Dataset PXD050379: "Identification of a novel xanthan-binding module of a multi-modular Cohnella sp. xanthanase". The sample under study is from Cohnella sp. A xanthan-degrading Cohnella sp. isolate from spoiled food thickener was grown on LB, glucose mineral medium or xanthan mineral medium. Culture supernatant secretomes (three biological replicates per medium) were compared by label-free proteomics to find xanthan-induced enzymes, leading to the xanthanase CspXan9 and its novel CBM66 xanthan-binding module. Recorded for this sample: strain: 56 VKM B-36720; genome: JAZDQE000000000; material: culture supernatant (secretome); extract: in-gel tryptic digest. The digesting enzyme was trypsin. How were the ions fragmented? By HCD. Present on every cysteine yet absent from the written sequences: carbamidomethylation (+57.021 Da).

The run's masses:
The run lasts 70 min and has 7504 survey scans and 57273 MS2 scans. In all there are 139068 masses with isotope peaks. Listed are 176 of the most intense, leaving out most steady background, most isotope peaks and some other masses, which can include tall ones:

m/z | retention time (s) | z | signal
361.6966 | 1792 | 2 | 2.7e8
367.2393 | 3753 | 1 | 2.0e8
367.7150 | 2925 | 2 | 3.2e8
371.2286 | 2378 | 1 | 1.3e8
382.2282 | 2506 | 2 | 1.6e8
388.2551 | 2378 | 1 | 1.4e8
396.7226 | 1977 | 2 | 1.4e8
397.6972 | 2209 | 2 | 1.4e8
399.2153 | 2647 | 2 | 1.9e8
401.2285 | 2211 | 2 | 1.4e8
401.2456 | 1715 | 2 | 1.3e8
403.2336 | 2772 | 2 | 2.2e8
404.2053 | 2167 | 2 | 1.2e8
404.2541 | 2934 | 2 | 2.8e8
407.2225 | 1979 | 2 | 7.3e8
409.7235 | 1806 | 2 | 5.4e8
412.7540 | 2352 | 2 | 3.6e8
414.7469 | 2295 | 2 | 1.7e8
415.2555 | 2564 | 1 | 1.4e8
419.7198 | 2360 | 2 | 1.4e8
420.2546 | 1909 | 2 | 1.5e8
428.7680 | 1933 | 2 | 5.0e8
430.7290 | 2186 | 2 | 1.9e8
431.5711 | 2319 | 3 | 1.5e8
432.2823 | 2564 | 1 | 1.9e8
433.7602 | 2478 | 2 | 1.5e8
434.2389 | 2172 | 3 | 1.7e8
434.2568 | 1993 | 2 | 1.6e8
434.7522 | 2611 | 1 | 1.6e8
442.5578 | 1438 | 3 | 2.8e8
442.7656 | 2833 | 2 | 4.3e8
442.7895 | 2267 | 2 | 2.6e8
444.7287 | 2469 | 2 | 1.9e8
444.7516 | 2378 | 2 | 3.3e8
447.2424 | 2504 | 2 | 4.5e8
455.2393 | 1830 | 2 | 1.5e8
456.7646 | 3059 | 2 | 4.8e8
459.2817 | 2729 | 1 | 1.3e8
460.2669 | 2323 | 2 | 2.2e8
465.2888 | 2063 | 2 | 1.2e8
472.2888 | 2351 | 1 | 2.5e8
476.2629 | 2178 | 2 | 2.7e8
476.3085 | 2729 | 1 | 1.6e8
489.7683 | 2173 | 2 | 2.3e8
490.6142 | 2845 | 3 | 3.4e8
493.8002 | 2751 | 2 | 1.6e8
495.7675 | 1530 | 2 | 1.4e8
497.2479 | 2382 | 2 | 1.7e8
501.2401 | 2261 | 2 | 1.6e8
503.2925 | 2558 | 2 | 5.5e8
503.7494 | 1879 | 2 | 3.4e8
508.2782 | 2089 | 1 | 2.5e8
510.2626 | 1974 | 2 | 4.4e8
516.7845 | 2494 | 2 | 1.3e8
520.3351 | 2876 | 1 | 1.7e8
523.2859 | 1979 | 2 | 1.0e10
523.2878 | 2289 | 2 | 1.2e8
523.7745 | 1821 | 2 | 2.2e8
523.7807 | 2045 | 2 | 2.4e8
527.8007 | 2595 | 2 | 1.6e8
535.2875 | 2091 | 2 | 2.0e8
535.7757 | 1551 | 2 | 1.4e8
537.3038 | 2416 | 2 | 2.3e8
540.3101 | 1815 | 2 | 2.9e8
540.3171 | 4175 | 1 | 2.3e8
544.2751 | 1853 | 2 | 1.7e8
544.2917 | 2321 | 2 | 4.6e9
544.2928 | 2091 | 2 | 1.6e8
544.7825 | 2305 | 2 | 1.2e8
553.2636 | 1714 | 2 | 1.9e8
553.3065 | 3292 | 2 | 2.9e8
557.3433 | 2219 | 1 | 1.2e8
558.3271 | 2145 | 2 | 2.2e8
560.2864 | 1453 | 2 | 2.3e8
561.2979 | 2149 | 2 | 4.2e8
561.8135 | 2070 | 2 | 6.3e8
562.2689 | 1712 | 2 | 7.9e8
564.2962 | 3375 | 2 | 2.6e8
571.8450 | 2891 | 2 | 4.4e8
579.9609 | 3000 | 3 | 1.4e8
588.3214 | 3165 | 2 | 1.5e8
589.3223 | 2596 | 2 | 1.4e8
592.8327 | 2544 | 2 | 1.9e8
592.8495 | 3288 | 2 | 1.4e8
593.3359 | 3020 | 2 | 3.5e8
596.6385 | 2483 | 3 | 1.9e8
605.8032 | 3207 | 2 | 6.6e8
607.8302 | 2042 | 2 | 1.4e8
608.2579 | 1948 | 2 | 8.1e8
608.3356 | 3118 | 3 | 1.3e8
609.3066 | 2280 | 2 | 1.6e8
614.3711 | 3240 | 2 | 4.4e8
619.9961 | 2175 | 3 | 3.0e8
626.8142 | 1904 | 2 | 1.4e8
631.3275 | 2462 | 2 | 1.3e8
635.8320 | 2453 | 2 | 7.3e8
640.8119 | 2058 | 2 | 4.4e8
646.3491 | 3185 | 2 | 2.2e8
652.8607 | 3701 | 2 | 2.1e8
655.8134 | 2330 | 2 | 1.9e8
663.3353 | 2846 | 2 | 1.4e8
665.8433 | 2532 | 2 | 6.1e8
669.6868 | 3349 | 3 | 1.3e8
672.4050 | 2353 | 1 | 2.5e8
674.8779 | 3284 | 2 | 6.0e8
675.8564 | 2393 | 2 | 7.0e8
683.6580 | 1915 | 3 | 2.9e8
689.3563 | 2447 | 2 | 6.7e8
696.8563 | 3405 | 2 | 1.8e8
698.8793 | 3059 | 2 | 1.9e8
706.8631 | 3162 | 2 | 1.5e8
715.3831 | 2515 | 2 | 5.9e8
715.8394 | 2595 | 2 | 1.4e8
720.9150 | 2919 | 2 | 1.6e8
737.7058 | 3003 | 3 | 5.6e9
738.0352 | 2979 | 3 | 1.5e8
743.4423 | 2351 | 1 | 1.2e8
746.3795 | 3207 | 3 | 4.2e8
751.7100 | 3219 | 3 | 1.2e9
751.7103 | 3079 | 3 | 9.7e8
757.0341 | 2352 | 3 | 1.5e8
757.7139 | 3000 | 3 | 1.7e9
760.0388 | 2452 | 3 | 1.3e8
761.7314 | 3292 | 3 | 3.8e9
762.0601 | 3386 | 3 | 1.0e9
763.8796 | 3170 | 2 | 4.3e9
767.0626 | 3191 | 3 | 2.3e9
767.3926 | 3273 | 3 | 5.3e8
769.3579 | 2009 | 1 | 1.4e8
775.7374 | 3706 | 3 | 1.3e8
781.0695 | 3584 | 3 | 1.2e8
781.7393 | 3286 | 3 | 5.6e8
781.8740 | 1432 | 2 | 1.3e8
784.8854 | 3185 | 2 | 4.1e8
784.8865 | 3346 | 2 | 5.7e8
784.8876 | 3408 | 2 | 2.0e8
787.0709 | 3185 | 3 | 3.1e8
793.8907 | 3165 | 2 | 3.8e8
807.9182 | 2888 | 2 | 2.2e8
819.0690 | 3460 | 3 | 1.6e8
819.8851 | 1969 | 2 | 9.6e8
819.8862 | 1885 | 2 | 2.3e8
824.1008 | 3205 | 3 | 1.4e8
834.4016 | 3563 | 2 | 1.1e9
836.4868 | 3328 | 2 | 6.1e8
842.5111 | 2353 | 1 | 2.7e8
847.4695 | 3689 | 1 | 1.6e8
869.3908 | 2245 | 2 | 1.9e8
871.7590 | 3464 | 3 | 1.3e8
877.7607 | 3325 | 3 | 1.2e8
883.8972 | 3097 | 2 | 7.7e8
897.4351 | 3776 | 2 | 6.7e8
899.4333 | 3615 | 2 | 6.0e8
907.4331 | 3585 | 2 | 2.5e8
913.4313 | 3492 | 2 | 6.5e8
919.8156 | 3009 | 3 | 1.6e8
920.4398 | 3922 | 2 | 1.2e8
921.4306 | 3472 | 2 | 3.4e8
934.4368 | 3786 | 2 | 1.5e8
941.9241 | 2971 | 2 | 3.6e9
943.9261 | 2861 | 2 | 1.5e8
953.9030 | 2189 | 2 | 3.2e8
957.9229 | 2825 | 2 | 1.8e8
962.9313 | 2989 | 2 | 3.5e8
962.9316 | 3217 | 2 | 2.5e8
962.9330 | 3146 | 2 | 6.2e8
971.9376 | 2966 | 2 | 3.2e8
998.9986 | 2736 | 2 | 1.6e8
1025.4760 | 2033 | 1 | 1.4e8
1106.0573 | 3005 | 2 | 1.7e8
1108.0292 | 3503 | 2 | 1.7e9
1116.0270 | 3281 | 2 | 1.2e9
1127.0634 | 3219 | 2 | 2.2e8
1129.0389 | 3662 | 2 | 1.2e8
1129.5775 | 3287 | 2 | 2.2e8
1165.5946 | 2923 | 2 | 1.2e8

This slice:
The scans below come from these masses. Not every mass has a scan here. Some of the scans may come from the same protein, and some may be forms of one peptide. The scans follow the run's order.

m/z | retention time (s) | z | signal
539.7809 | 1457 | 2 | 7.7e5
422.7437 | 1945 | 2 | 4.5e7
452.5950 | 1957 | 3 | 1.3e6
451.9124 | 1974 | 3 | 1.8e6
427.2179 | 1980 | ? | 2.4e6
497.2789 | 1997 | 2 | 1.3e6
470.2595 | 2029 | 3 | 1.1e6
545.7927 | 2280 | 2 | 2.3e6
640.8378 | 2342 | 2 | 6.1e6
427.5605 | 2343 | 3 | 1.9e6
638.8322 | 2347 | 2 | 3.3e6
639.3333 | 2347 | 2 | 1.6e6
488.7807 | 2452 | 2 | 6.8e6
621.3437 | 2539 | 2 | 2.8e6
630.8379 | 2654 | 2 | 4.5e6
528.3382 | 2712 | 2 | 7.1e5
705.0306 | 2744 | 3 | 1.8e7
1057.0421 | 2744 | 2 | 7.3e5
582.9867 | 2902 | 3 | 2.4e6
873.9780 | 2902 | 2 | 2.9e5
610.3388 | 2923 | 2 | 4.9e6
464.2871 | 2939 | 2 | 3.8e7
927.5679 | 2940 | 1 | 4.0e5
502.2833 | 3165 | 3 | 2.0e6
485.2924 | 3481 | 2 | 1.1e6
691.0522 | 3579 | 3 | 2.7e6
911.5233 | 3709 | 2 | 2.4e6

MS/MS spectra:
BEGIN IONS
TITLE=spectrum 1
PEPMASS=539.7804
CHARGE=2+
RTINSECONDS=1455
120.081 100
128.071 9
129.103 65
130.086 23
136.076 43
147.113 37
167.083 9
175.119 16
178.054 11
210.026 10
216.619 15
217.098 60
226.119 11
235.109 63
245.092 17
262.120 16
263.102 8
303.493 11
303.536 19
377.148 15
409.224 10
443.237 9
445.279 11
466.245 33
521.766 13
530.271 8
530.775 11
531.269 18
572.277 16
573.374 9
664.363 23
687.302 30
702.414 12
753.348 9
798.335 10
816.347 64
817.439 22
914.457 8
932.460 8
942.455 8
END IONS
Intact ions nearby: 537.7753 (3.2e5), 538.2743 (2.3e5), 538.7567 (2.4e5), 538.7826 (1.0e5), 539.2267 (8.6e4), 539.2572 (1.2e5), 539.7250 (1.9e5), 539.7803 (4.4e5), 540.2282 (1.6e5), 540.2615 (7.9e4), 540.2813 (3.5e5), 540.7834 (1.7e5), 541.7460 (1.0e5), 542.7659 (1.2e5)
Peak annotations: 120.08 = imm. F, 129.10 = y1-H2O, 130.09 = y1-NH3, 147.11 = y1, 245.09 = b2-NH3, 262.12 = b2, 377.15 = b3, 409.22 = y7^2, 445.28 = y4, 466.25 = y8^2, 530.78 = prec-H2O^2, 531.27 = prec-NH3^2, 573.37 = y5, 702.41 = y6, 817.44 = y7, 914.46 = y8-NH3, 932.46 = b8
Interpretation: FNDEKGQLK (confidence 99%)

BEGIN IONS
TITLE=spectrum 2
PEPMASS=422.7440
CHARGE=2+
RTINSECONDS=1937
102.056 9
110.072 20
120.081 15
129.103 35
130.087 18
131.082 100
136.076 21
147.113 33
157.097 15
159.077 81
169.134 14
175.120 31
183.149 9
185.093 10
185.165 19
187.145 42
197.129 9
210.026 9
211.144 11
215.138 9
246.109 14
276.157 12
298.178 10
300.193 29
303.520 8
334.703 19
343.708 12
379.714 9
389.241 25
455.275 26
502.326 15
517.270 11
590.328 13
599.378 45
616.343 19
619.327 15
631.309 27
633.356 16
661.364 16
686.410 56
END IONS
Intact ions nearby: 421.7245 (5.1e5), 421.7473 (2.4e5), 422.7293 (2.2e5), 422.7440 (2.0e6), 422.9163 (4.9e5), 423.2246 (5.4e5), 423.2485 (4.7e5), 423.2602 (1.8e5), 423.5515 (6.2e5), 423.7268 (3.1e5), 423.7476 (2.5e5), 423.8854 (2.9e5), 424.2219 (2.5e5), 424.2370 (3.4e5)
Peak annotations: 102.06 = imm. E, 129.10 = y1-H2O, 130.09 = y1-NH3, 131.08 = a2, 147.11 = y1, 157.10 = int(SP-CO), 159.08 = b2, 183.15 = int(PI-CO), 185.09 = int(SP), 211.14 = int(PI), 246.11 = b3, 276.16 = y2, 298.18 = int(SPI), 300.19 = y5^2, 334.70 = y6-H2O^2, 343.71 = y6^2, 389.24 = y3, 502.33 = y4, 599.38 = y5, 686.41 = y6
Interpretation: SASPILEK (confidence 99%)

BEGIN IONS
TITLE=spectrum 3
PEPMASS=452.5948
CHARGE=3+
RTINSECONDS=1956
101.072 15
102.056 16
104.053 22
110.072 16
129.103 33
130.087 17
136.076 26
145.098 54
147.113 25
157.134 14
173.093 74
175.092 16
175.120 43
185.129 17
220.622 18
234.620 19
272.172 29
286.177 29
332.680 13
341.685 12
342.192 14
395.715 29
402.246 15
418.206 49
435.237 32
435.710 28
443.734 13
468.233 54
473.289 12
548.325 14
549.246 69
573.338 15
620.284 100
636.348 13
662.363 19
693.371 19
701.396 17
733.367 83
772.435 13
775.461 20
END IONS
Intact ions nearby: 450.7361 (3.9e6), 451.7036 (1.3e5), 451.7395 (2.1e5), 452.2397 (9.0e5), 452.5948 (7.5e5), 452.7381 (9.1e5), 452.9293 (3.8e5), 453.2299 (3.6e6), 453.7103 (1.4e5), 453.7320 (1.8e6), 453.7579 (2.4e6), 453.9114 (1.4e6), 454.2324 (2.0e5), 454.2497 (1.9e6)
Peak annotations: 102.06 = imm. E, 110.07 = imm. H, 129.10 = y1-H2O, 130.09 = y1-NH3, 147.11 = y1, 173.09 = y3-H2O^2, 234.62 = b4^2, 286.18 = int(VVS), 332.68 = b6-H2O^2, 341.69 = b6^2, 468.23 = b4, 775.46 = y7
Interpretation: RSSHITLVVSEK (confidence 90%)

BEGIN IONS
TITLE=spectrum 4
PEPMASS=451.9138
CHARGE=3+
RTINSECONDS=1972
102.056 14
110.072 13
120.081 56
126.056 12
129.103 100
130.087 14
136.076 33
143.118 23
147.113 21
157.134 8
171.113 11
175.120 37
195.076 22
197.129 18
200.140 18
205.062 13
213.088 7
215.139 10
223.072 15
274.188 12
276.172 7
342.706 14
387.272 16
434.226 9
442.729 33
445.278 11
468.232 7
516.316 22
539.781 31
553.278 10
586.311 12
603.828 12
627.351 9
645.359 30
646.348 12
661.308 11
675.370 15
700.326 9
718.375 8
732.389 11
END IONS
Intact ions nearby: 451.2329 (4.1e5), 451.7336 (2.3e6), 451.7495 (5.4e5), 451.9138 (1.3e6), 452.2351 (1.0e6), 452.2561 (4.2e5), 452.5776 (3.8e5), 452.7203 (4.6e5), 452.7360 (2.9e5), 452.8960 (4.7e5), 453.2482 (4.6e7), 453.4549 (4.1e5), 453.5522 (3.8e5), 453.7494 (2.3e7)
Compared with scan 1, this peptide measures about 275.17 Da heavier. Shared peaks include that scan's y1 and y4. Shifted by that mass, divided by the ion's charge: that scan's y8^2 to 603.83 (y10^2 here).
Peak annotations: 102.06 = imm. E, 120.08 = imm. F, 129.10 = y1-H2O, 130.09 = y1-NH3, 147.11 = y1, 276.17 = b2, 342.71 = y6-H2O^2, 445.28 = y4, 539.78 = y9^2, 603.83 = y10^2
Interpretation: FKFNDEKGQLK (confidence 90%)

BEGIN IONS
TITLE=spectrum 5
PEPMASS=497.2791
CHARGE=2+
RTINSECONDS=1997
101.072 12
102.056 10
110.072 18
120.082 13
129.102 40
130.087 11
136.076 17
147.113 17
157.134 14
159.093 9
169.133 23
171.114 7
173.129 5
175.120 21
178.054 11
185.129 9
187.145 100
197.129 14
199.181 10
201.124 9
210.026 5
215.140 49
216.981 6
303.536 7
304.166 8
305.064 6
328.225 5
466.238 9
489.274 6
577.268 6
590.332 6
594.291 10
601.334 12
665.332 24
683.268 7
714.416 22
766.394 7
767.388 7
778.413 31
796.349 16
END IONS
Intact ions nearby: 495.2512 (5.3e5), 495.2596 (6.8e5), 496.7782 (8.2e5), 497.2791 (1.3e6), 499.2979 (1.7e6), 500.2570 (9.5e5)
Peak annotations: 101.07 = imm. Q, 129.10 = y1-H2O, 130.09 = y1-NH3, 147.11 = y1, 157.13 = int(LA-CO), 185.13 = int(LA), 187.15 = a2, 197.13 = b2-H2O, 201.12 = y2-NH3, 215.14 = b2, 328.23 = b3, 466.24 = y4, 577.27 = y5-NH3, 594.29 = y5, 601.33 = y6-CH4SO, 665.33 = y6, 714.42 = y7-CH4SO, 778.41 = y7
Interpretation: TLLAQTM(ox)AK at M+1 (confidence 99%)

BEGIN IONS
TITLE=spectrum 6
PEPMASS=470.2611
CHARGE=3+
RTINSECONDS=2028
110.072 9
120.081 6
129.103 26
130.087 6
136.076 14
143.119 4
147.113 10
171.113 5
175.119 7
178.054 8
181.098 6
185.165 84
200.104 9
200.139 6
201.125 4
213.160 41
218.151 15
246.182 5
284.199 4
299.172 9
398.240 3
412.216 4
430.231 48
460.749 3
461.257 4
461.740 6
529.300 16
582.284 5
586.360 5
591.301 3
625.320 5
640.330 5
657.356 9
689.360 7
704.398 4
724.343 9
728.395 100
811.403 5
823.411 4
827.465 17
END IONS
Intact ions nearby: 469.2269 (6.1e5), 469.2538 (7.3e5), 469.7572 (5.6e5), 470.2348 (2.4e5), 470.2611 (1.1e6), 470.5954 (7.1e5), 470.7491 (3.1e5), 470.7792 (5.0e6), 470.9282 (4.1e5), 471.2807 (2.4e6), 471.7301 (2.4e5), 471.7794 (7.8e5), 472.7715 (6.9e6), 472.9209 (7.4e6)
Peak annotations: 110.07 = imm. H, 129.10 = y1-H2O, 130.09 = y1-NH3, 136.08 = imm. Y, 147.11 = y1, 398.24 = b4-H2O, 586.36 = b6, 724.34 = y5, 823.41 = y6
Interpretation: KSLSVAVYNHYK (confidence 90%)

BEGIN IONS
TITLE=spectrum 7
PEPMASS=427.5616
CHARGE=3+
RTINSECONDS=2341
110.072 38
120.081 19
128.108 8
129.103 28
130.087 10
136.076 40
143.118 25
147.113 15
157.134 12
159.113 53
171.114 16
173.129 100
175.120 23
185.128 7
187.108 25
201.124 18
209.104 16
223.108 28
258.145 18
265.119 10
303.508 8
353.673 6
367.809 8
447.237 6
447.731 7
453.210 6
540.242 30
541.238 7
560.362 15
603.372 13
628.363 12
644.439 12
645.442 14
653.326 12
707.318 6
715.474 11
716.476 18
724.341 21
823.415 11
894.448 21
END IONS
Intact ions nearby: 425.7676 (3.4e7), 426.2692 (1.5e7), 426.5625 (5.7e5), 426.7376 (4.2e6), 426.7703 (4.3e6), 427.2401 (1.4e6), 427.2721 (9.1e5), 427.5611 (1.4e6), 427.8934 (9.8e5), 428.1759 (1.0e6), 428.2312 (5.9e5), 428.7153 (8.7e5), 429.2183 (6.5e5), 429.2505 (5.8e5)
Compared with scan 6, this peptide measures about 128.10 Da lighter. Recurring here: scan 6's y1, y5 and y6.
Peak annotations: 110.07 = imm. H, 129.10 = y1-H2O, 130.09 = y1-NH3, 136.08 = imm. Y, 147.11 = y1, 173.13 = a2, 201.12 = b2, 258.15 = int(SVA), 447.24 = y3, 447.73 = y7^2, 707.32 = y5-NH3, 724.34 = y5, 823.42 = y6, 894.45 = y7
Interpretation: SLSVAVYNHYK (confidence 99%)

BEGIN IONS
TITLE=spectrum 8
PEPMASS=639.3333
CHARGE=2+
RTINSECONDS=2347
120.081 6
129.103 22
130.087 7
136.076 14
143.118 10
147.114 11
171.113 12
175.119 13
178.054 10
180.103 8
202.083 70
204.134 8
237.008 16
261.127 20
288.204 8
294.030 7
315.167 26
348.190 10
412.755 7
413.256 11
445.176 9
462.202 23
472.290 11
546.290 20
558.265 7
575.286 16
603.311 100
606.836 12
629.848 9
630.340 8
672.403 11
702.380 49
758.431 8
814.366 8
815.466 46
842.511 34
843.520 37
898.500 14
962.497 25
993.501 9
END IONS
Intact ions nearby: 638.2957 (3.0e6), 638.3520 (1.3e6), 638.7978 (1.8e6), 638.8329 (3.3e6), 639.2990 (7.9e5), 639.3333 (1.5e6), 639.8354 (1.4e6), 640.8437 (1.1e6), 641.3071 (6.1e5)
Peak annotations: 129.10 = y1-H2O, 130.09 = y1-NH3, 147.11 = y1, 202.08 = b2, 204.13 = y2, 261.13 = int(IM(ox)), 315.17 = b3, 348.19 = y4, 445.18 = b4-NH3, 462.20 = b4, 546.29 = y6, 558.27 = b5-NH3, 575.29 = b5, 603.31 = y7, 606.84 = prec-CH4SO^2, 702.38 = y8, 815.47 = y9, 898.50 = y10-CH4SO, 962.50 = y10
Interpretation: SNIM(ox)LVGPTGSGK at M+1 (confidence 99%)

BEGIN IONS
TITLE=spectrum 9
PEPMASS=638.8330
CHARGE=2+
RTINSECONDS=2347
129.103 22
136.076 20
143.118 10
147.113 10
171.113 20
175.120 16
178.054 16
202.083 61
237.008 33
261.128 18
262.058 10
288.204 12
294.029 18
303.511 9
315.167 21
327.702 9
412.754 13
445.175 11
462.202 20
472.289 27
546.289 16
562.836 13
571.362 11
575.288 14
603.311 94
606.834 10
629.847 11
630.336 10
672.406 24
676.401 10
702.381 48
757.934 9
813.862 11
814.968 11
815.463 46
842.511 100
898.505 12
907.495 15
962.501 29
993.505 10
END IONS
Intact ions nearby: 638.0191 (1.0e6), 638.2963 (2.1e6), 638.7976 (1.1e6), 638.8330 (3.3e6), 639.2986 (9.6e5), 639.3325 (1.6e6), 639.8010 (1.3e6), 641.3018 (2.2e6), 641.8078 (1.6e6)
Peak annotations: 129.10 = y1-H2O, 147.11 = y1, 202.08 = b2, 261.13 = int(IM(ox)), 315.17 = b3, 445.18 = b4-NH3, 462.20 = b4, 546.29 = y6, 575.29 = b5, 603.31 = y7, 606.83 = prec-CH4SO^2, 702.38 = y8, 815.46 = y9, 898.51 = y10-CH4SO, 962.50 = y10
Interpretation: SNIM(ox)LVGPTGSGK (confidence 99%)

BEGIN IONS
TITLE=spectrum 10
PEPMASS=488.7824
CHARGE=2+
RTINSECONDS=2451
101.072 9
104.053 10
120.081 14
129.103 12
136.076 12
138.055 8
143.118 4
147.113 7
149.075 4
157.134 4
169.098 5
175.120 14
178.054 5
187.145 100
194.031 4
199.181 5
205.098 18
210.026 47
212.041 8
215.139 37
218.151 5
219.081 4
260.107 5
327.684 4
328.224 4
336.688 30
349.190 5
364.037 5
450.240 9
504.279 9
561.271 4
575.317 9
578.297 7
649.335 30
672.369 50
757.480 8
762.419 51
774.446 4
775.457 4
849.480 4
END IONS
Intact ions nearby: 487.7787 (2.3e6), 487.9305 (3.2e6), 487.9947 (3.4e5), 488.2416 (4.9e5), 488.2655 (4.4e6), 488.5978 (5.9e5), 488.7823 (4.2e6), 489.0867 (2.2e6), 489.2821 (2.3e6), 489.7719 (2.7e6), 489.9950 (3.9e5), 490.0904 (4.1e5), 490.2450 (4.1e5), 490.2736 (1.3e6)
Peak annotations: 101.07 = imm. Q, 104.05 = imm. M, 129.10 = y1-H2O, 147.11 = y1, 187.15 = a2, 215.14 = b2, 218.15 = y2, 328.22 = b3, 349.19 = y3, 450.24 = y4, 561.27 = y5-NH3, 578.30 = y5, 649.34 = y6, 762.42 = y7
Interpretation: TLLAQTMAK (confidence 99%)

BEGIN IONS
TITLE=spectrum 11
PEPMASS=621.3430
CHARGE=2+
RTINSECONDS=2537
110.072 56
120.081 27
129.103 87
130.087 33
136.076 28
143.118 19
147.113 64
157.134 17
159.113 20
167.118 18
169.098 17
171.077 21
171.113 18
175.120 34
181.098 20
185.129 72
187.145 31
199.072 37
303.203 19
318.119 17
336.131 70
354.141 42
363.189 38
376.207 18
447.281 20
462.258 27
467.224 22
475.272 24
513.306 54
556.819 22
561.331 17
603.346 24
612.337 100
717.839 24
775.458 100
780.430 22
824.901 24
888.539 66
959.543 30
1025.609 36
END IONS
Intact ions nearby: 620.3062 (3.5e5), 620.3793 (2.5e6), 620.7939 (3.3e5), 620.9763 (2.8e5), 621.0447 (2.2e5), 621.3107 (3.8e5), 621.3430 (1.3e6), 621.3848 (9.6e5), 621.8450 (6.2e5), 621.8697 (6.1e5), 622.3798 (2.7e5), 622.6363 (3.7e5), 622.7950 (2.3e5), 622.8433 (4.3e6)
Against scan 3, this peptide measures about 114.09 Da lighter. Shared peaks include that scan's y1 and y7. Moved by the same mass: scan 3's b4 to 354.14 (b3 here).
Peak annotations: 110.07 = imm. H, 129.10 = y1-H2O, 130.09 = y1-NH3, 147.11 = y1, 199.07 = b2-H2O, 336.13 = b3-H2O, 354.14 = b3, 363.19 = y3, 462.26 = y4, 467.22 = b4, 513.31 = y9^2, 556.82 = y10^2, 561.33 = y5, 612.34 = prec-H2O^2, 775.46 = y7, 780.43 = b7, 888.54 = y8, 1025.61 = y9
Interpretation: (ac)-SSHITLVVSEK (confidence 85%)

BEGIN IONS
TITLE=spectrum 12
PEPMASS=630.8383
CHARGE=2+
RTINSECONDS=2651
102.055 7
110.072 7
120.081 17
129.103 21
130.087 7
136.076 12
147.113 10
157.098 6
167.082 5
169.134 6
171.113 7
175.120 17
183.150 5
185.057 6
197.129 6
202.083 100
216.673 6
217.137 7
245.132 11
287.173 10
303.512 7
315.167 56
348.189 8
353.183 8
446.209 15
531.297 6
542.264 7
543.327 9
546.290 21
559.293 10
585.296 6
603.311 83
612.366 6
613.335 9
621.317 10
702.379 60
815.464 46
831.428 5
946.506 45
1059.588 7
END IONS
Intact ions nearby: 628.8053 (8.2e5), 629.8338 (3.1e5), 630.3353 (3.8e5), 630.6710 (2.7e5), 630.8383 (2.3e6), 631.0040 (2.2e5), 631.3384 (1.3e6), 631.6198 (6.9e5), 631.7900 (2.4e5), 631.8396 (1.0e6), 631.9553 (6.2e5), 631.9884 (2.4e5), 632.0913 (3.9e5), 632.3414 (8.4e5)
Against scan 9, the neutral mass is about 15.99 Da lighter. Recurring here: scan 9's b2, b3, y1, y6, y7, y8 and y9. Moved by the same mass: scan 9's b4 to 446.21, b5 to 559.29, y10 to 946.51.
Peak annotations: 129.10 = y1-H2O, 130.09 = y1-NH3, 147.11 = y1, 157.10 = int(VG), 185.06 = b2-NH3, 202.08 = b2, 217.14 = int(IM-CO), 245.13 = int(IM), 287.17 = a3, 315.17 = b3, 348.19 = y4, 446.21 = b4, 531.30 = a5, 542.26 = b5-NH3, 546.29 = y6, 559.29 = b5, 585.30 = y7-H2O, 603.31 = y7, 702.38 = y8, 815.46 = y9, 946.51 = y10, 1059.59 = y11
Interpretation: SNIMLVGPTGSGK (confidence 99%)

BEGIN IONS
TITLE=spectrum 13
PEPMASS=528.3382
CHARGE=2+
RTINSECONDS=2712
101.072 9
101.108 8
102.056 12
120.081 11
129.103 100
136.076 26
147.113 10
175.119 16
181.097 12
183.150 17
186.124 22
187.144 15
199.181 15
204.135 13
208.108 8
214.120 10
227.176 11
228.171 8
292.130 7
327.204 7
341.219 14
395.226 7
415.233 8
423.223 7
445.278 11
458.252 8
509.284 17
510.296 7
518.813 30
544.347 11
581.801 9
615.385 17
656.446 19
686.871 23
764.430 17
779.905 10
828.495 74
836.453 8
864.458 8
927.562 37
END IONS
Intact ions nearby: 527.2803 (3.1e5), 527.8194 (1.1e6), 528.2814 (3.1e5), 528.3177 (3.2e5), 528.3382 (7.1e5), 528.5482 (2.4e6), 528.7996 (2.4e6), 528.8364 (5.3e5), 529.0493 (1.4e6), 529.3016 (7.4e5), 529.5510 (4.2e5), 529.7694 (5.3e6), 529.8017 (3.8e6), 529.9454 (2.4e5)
Peak annotations: 101.11 = a1, 175.12 = y1, 228.17 = b2, 656.45 = y6, 828.50 = y8, 927.56 = y9
Interpretation: KVGDAIAILR (confidence 90%)

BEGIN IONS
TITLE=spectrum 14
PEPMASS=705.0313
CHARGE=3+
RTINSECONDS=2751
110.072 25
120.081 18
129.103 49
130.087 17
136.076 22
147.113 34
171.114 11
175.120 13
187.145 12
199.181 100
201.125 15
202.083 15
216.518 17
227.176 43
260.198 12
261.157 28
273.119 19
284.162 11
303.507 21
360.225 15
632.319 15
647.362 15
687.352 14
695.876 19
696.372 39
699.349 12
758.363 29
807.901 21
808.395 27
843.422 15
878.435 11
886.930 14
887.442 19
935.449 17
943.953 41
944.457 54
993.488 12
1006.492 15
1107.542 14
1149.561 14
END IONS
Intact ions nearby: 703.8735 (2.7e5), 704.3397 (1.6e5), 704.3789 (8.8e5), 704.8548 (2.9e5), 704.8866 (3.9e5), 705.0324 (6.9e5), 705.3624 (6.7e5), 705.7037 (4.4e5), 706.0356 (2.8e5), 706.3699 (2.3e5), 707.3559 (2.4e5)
Peak annotations: 110.07 = imm. H, 129.10 = y1-H2O, 130.09 = y1-NH3, 136.08 = imm. Y, 147.11 = y1, 171.11 = int(AV), 199.18 = a2, 202.08 = int(NS), 227.18 = b2, 261.16 = y2, 273.12 = int(NSA), 360.23 = y3, 699.35 = b13^2, 758.36 = y13^2, 807.90 = y14^2, 808.40 = y14^2 M+1, 843.42 = y15^2, 878.44 = y16-NH3^2, 886.93 = y16^2, 935.45 = y17-NH3^2, 943.95 = y17^2, 944.46 = y17^2 M+1, 993.49 = y8
Interpretation: LLNSAVANAEHNYQLDVNK (confidence 99%)

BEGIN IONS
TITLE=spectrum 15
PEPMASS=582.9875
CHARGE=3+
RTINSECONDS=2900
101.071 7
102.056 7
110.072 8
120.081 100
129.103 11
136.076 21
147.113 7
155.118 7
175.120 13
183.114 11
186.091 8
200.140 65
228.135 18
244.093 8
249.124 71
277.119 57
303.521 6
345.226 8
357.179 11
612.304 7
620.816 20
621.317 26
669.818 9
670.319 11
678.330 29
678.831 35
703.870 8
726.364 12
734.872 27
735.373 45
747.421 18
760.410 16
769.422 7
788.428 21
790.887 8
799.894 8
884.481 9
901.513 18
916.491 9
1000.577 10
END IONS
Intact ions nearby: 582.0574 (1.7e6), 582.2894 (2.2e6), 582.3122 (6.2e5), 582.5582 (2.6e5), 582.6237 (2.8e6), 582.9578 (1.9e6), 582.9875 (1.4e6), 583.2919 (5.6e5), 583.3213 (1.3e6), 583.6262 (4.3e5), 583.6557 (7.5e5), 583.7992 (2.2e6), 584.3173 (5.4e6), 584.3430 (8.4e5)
Peak annotations: 101.07 = imm. Q, 102.06 = imm. E, 129.10 = y1-H2O, 136.08 = imm. Y, 147.11 = y1, 200.14 = a2, 228.14 = b2, 357.18 = int(LDQ), 703.87 = y12^2, 760.41 = y13^2, 788.43 = y7, 884.48 = y8-NH3, 901.51 = y8, 1000.58 = y9
Interpretation: NILDQYVIGQEQAKK (confidence 90%)

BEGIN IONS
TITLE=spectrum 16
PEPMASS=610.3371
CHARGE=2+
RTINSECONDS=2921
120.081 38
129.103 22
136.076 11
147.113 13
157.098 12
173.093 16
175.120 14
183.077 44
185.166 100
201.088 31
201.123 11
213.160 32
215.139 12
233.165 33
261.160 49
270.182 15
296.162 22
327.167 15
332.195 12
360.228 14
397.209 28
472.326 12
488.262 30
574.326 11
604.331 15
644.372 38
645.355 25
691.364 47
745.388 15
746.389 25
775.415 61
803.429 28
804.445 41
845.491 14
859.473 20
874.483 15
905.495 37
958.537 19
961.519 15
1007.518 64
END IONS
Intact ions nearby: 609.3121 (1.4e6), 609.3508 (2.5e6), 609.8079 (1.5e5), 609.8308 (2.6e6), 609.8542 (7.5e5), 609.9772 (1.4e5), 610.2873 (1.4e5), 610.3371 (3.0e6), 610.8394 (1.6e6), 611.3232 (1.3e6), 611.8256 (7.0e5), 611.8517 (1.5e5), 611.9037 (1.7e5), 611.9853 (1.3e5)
Peak annotations: 120.08 = imm. F, 129.10 = y1-H2O, 147.11 = y1, 185.17 = a2, 213.16 = b2, 270.18 = b3, 332.20 = y3, 574.33 = y5, 645.36 = y6, 803.43 = y8, 1007.52 = y10
Interpretation: VIGFSAALEGQK (confidence 99%)

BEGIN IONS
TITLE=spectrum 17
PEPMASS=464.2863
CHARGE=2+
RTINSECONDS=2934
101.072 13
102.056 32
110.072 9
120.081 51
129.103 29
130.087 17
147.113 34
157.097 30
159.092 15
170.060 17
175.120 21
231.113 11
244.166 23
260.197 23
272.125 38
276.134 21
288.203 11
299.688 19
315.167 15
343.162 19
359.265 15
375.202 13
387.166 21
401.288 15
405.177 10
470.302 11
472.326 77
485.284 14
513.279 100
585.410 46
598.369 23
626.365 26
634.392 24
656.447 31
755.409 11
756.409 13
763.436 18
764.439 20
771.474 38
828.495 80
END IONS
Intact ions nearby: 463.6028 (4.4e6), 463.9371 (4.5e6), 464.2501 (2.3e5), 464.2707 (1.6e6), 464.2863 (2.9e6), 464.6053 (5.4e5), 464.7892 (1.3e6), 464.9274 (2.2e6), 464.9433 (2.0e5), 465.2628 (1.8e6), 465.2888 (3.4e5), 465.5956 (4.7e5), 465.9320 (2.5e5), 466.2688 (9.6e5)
Against scan 13, the neutral mass is about 128.10 Da lighter. Shared peaks include that scan's y1, y6 and y8.
Peak annotations: 129.10 = a2, 157.10 = b2, 175.12 = y1, 272.13 = b3, 288.20 = y2, 315.17 = a4, 343.16 = b4, 401.29 = y3, 472.33 = y4, 585.41 = y5, 656.45 = y6, 771.47 = y7, 828.50 = y8
Interpretation: VGDAIAILR (confidence 99%)

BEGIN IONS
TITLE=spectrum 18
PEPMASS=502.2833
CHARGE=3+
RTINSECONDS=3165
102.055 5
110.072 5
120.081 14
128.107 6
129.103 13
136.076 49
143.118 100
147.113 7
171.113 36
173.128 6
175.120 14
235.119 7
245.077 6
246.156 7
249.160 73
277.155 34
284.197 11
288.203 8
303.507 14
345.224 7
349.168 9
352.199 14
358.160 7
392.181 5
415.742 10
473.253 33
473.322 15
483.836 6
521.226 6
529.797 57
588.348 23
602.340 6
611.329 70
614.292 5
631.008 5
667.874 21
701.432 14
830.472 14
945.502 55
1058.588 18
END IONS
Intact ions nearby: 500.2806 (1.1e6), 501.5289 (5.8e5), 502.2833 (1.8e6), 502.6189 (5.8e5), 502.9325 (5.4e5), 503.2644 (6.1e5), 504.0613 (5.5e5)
Peak annotations: 102.06 = imm. E, 136.08 = imm. Y, 143.12 = a2, 171.11 = b2, 175.12 = y1, 245.08 = int(DE), 246.16 = y2, 249.16 = int(IY-CO), 277.16 = int(IY), 284.20 = b3, 345.22 = y3, 358.16 = int(IDE), 392.18 = int(YID), 415.74 = y7^2, 473.25 = y8^2, 473.32 = y4, 521.23 = int(YIDE), 529.80 = y9^2, 588.35 = y5, 611.33 = y10^2, 667.87 = y11^2, 701.43 = y6, 830.47 = y7, 945.50 = y8, 1058.59 = y9
Interpretation: GIIYIDEIDKVAR (confidence 99%)

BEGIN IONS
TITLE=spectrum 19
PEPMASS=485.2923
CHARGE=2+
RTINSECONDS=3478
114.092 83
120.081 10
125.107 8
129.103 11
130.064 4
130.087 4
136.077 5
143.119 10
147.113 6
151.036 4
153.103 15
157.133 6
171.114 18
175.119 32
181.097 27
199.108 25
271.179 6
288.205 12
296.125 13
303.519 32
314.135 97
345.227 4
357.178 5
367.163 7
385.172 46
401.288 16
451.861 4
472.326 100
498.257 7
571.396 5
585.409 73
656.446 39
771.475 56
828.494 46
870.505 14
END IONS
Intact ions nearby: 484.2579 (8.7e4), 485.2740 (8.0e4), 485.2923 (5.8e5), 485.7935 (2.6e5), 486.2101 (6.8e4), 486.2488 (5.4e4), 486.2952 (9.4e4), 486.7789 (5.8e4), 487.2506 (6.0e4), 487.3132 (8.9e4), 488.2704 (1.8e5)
Compared with scan 17, this peptide measures about 42.01 Da heavier. Recurring here: that scan's y1, y2, y3, y4, y5, y6, y7 and y8. Moved by the same mass: scan 17's b2 to 199.11, b3 to 314.14, b4 to 385.17.
Peak annotations: 114.09 = a1, 171.11 = a2, 175.12 = y1, 181.10 = b2-H2O, 199.11 = b2, 271.18 = y2-NH3, 288.21 = y2, 296.13 = b3-H2O, 314.14 = b3, 357.18 = a4, 367.16 = b4-H2O, 385.17 = b4, 401.29 = y3, 472.33 = y4, 498.26 = b5, 585.41 = y5, 656.45 = y6, 771.48 = y7, 828.49 = y8
Interpretation: (ac)-VGDAIAILR (confidence 90%)

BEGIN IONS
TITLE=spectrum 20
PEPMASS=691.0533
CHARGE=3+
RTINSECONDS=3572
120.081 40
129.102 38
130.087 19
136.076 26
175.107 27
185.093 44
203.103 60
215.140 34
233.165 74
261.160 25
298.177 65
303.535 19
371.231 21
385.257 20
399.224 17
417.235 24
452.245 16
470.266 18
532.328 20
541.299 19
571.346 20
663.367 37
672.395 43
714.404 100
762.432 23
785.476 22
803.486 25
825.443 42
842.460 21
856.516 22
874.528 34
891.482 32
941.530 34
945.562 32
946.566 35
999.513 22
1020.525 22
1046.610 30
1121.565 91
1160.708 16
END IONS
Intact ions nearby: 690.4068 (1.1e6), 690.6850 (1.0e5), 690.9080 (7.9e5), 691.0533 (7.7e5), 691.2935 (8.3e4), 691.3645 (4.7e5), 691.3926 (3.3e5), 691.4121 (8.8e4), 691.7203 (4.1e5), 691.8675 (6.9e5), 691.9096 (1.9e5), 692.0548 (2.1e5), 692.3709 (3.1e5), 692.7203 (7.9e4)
Peak annotations: 129.10 = y1-H2O, 130.09 = y1-NH3, 136.08 = imm. Y, 215.14 = a2, 371.23 = b3, 714.40 = y6, 825.44 = y7-NH3, 842.46 = y7, 941.53 = y8, 999.51 = b9-H2O
Interpretation: ELKPGEYLSLVQPEDLLK (confidence 60%)
Further peaks fit a co-eluting peptide: FITEEVMFPLR, charge 2, m/z 691.37; its peaks: 261.16 = b2, 385.26 = y3, 532.33 = y4, 663.37 = y5, 762.43 = y6, 1020.53 = y8, 1121.57 = y9

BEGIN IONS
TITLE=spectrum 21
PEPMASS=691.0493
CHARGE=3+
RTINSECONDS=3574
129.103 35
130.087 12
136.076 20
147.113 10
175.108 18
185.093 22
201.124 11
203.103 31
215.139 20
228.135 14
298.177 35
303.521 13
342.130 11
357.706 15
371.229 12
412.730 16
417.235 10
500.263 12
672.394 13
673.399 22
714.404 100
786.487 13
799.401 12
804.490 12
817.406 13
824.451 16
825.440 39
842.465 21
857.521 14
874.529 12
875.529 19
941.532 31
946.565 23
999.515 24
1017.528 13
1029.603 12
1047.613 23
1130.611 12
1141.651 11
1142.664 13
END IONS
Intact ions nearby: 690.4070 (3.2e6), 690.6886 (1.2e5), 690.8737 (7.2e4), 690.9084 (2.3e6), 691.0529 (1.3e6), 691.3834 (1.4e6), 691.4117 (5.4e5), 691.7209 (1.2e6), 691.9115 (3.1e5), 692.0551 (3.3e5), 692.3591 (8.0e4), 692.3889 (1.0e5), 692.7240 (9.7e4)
Peak annotations: 129.10 = y1-H2O, 130.09 = y1-NH3, 136.08 = imm. Y, 147.11 = y1, 201.12 = int(LS), 215.14 = a2, 228.14 = int(VQ), 342.13 = int(PED), 357.71 = y6^2, 371.23 = b3, 412.73 = y7-H2O^2, 500.26 = b9-H2O^2, 714.40 = y6, 799.40 = b7-H2O, 817.41 = b7, 824.45 = y7-H2O, 825.44 = y7-NH3, 842.47 = y7, 941.53 = y8, 999.52 = b9-H2O, 1017.53 = b9, 1130.61 = b10, 1141.65 = y10
Interpretation: ELKPGEYLSLVQPEDLLK (confidence 90%)

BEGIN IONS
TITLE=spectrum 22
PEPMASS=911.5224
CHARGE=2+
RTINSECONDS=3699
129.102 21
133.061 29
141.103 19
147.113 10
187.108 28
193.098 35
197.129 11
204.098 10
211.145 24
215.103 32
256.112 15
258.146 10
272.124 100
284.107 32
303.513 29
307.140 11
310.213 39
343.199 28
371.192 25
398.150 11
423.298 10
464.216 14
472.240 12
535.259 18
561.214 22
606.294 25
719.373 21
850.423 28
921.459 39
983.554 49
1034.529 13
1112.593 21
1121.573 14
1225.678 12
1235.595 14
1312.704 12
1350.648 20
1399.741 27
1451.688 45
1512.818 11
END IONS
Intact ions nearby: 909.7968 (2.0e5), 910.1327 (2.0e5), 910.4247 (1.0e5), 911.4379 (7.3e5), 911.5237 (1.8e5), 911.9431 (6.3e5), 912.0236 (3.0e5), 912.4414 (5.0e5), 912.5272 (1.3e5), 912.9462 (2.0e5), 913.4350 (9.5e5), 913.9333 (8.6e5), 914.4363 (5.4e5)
Peak annotations: 211.15 = b2, 272.12 = int(EAA), 310.21 = b3, 423.30 = b4, 983.55 = y9, 1112.59 = y10, 1225.68 = y11, 1312.70 = y12, 1399.74 = y13, 1512.82 = y14
Interpretation: LPVISSLEPLDEAALVR (confidence 90%)

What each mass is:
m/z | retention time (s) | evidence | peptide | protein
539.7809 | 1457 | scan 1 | FNDEKGQLK | clpX
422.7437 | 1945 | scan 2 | SASPILEK | rplV
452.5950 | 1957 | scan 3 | RSSHITLVVSEK | rplV
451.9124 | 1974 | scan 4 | FKFNDEKGQLK | clpX
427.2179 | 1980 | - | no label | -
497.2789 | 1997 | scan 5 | TLLAQTM(ox)AK at M+1 | clpX
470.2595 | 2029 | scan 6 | KSLSVAVYNHYK | clpX
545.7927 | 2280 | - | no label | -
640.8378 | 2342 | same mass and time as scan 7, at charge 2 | SLSVAVYNHYK | clpX
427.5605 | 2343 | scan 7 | SLSVAVYNHYK | clpX
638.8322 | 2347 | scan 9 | SNIM(ox)LVGPTGSGK | clpX
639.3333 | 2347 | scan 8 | SNIM(ox)LVGPTGSGK at M+1 | clpX
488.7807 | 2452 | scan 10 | TLLAQTMAK | clpX
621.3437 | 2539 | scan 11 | (ac)-SSHITLVVSEK | rplV
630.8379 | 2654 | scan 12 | SNIMLVGPTGSGK | clpX
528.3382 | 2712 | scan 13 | KVGDAIAILR | rplV
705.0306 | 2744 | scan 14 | LLNSAVANAEHNYQLDVNK | rplV
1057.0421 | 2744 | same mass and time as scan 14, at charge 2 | LLNSAVANAEHNYQLDVNK | rplV
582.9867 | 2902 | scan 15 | NILDQYVIGQEQAKK | clpX
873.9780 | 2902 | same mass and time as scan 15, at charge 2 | NILDQYVIGQEQAKK | clpX
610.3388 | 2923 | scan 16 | VIGFSAALEGQK | clpX
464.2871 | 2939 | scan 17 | VGDAIAILR | rplV
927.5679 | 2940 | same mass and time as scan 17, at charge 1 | VGDAIAILR | rplV
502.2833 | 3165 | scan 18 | GIIYIDEIDKVAR | clpX
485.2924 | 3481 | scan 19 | (ac)-VGDAIAILR | rplV
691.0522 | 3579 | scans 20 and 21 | ELKPGEYLSLVQPEDLLK | clpX
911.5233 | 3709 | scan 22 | LPVISSLEPLDEAALVR | clpX

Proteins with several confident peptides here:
- Scans 1, 4, 5, 6, 7, 8, 9, 10, 12, 15, 16, 18, 21 and 22: 11 peptides of ATP-dependent Clp protease ATP-binding subunit ClpX (clpX, A0ABT6TDD7, Cohnella hashimotonis). These scans cover residues 2-12, 69-94, 110-131, 176-188, 263-292 and 303-319 of its 418 residues. Scan 20 may belong here too.
- Scans 2, 3, 11, 13, 14, 17 and 19: 6 peptides of Large ribosomal subunit protein uL22 (rplV, A0ABT6T990, Cohnella hashimotonis). These scans cover residues 30-39, 44-70 and 101-112 of its 112 residues.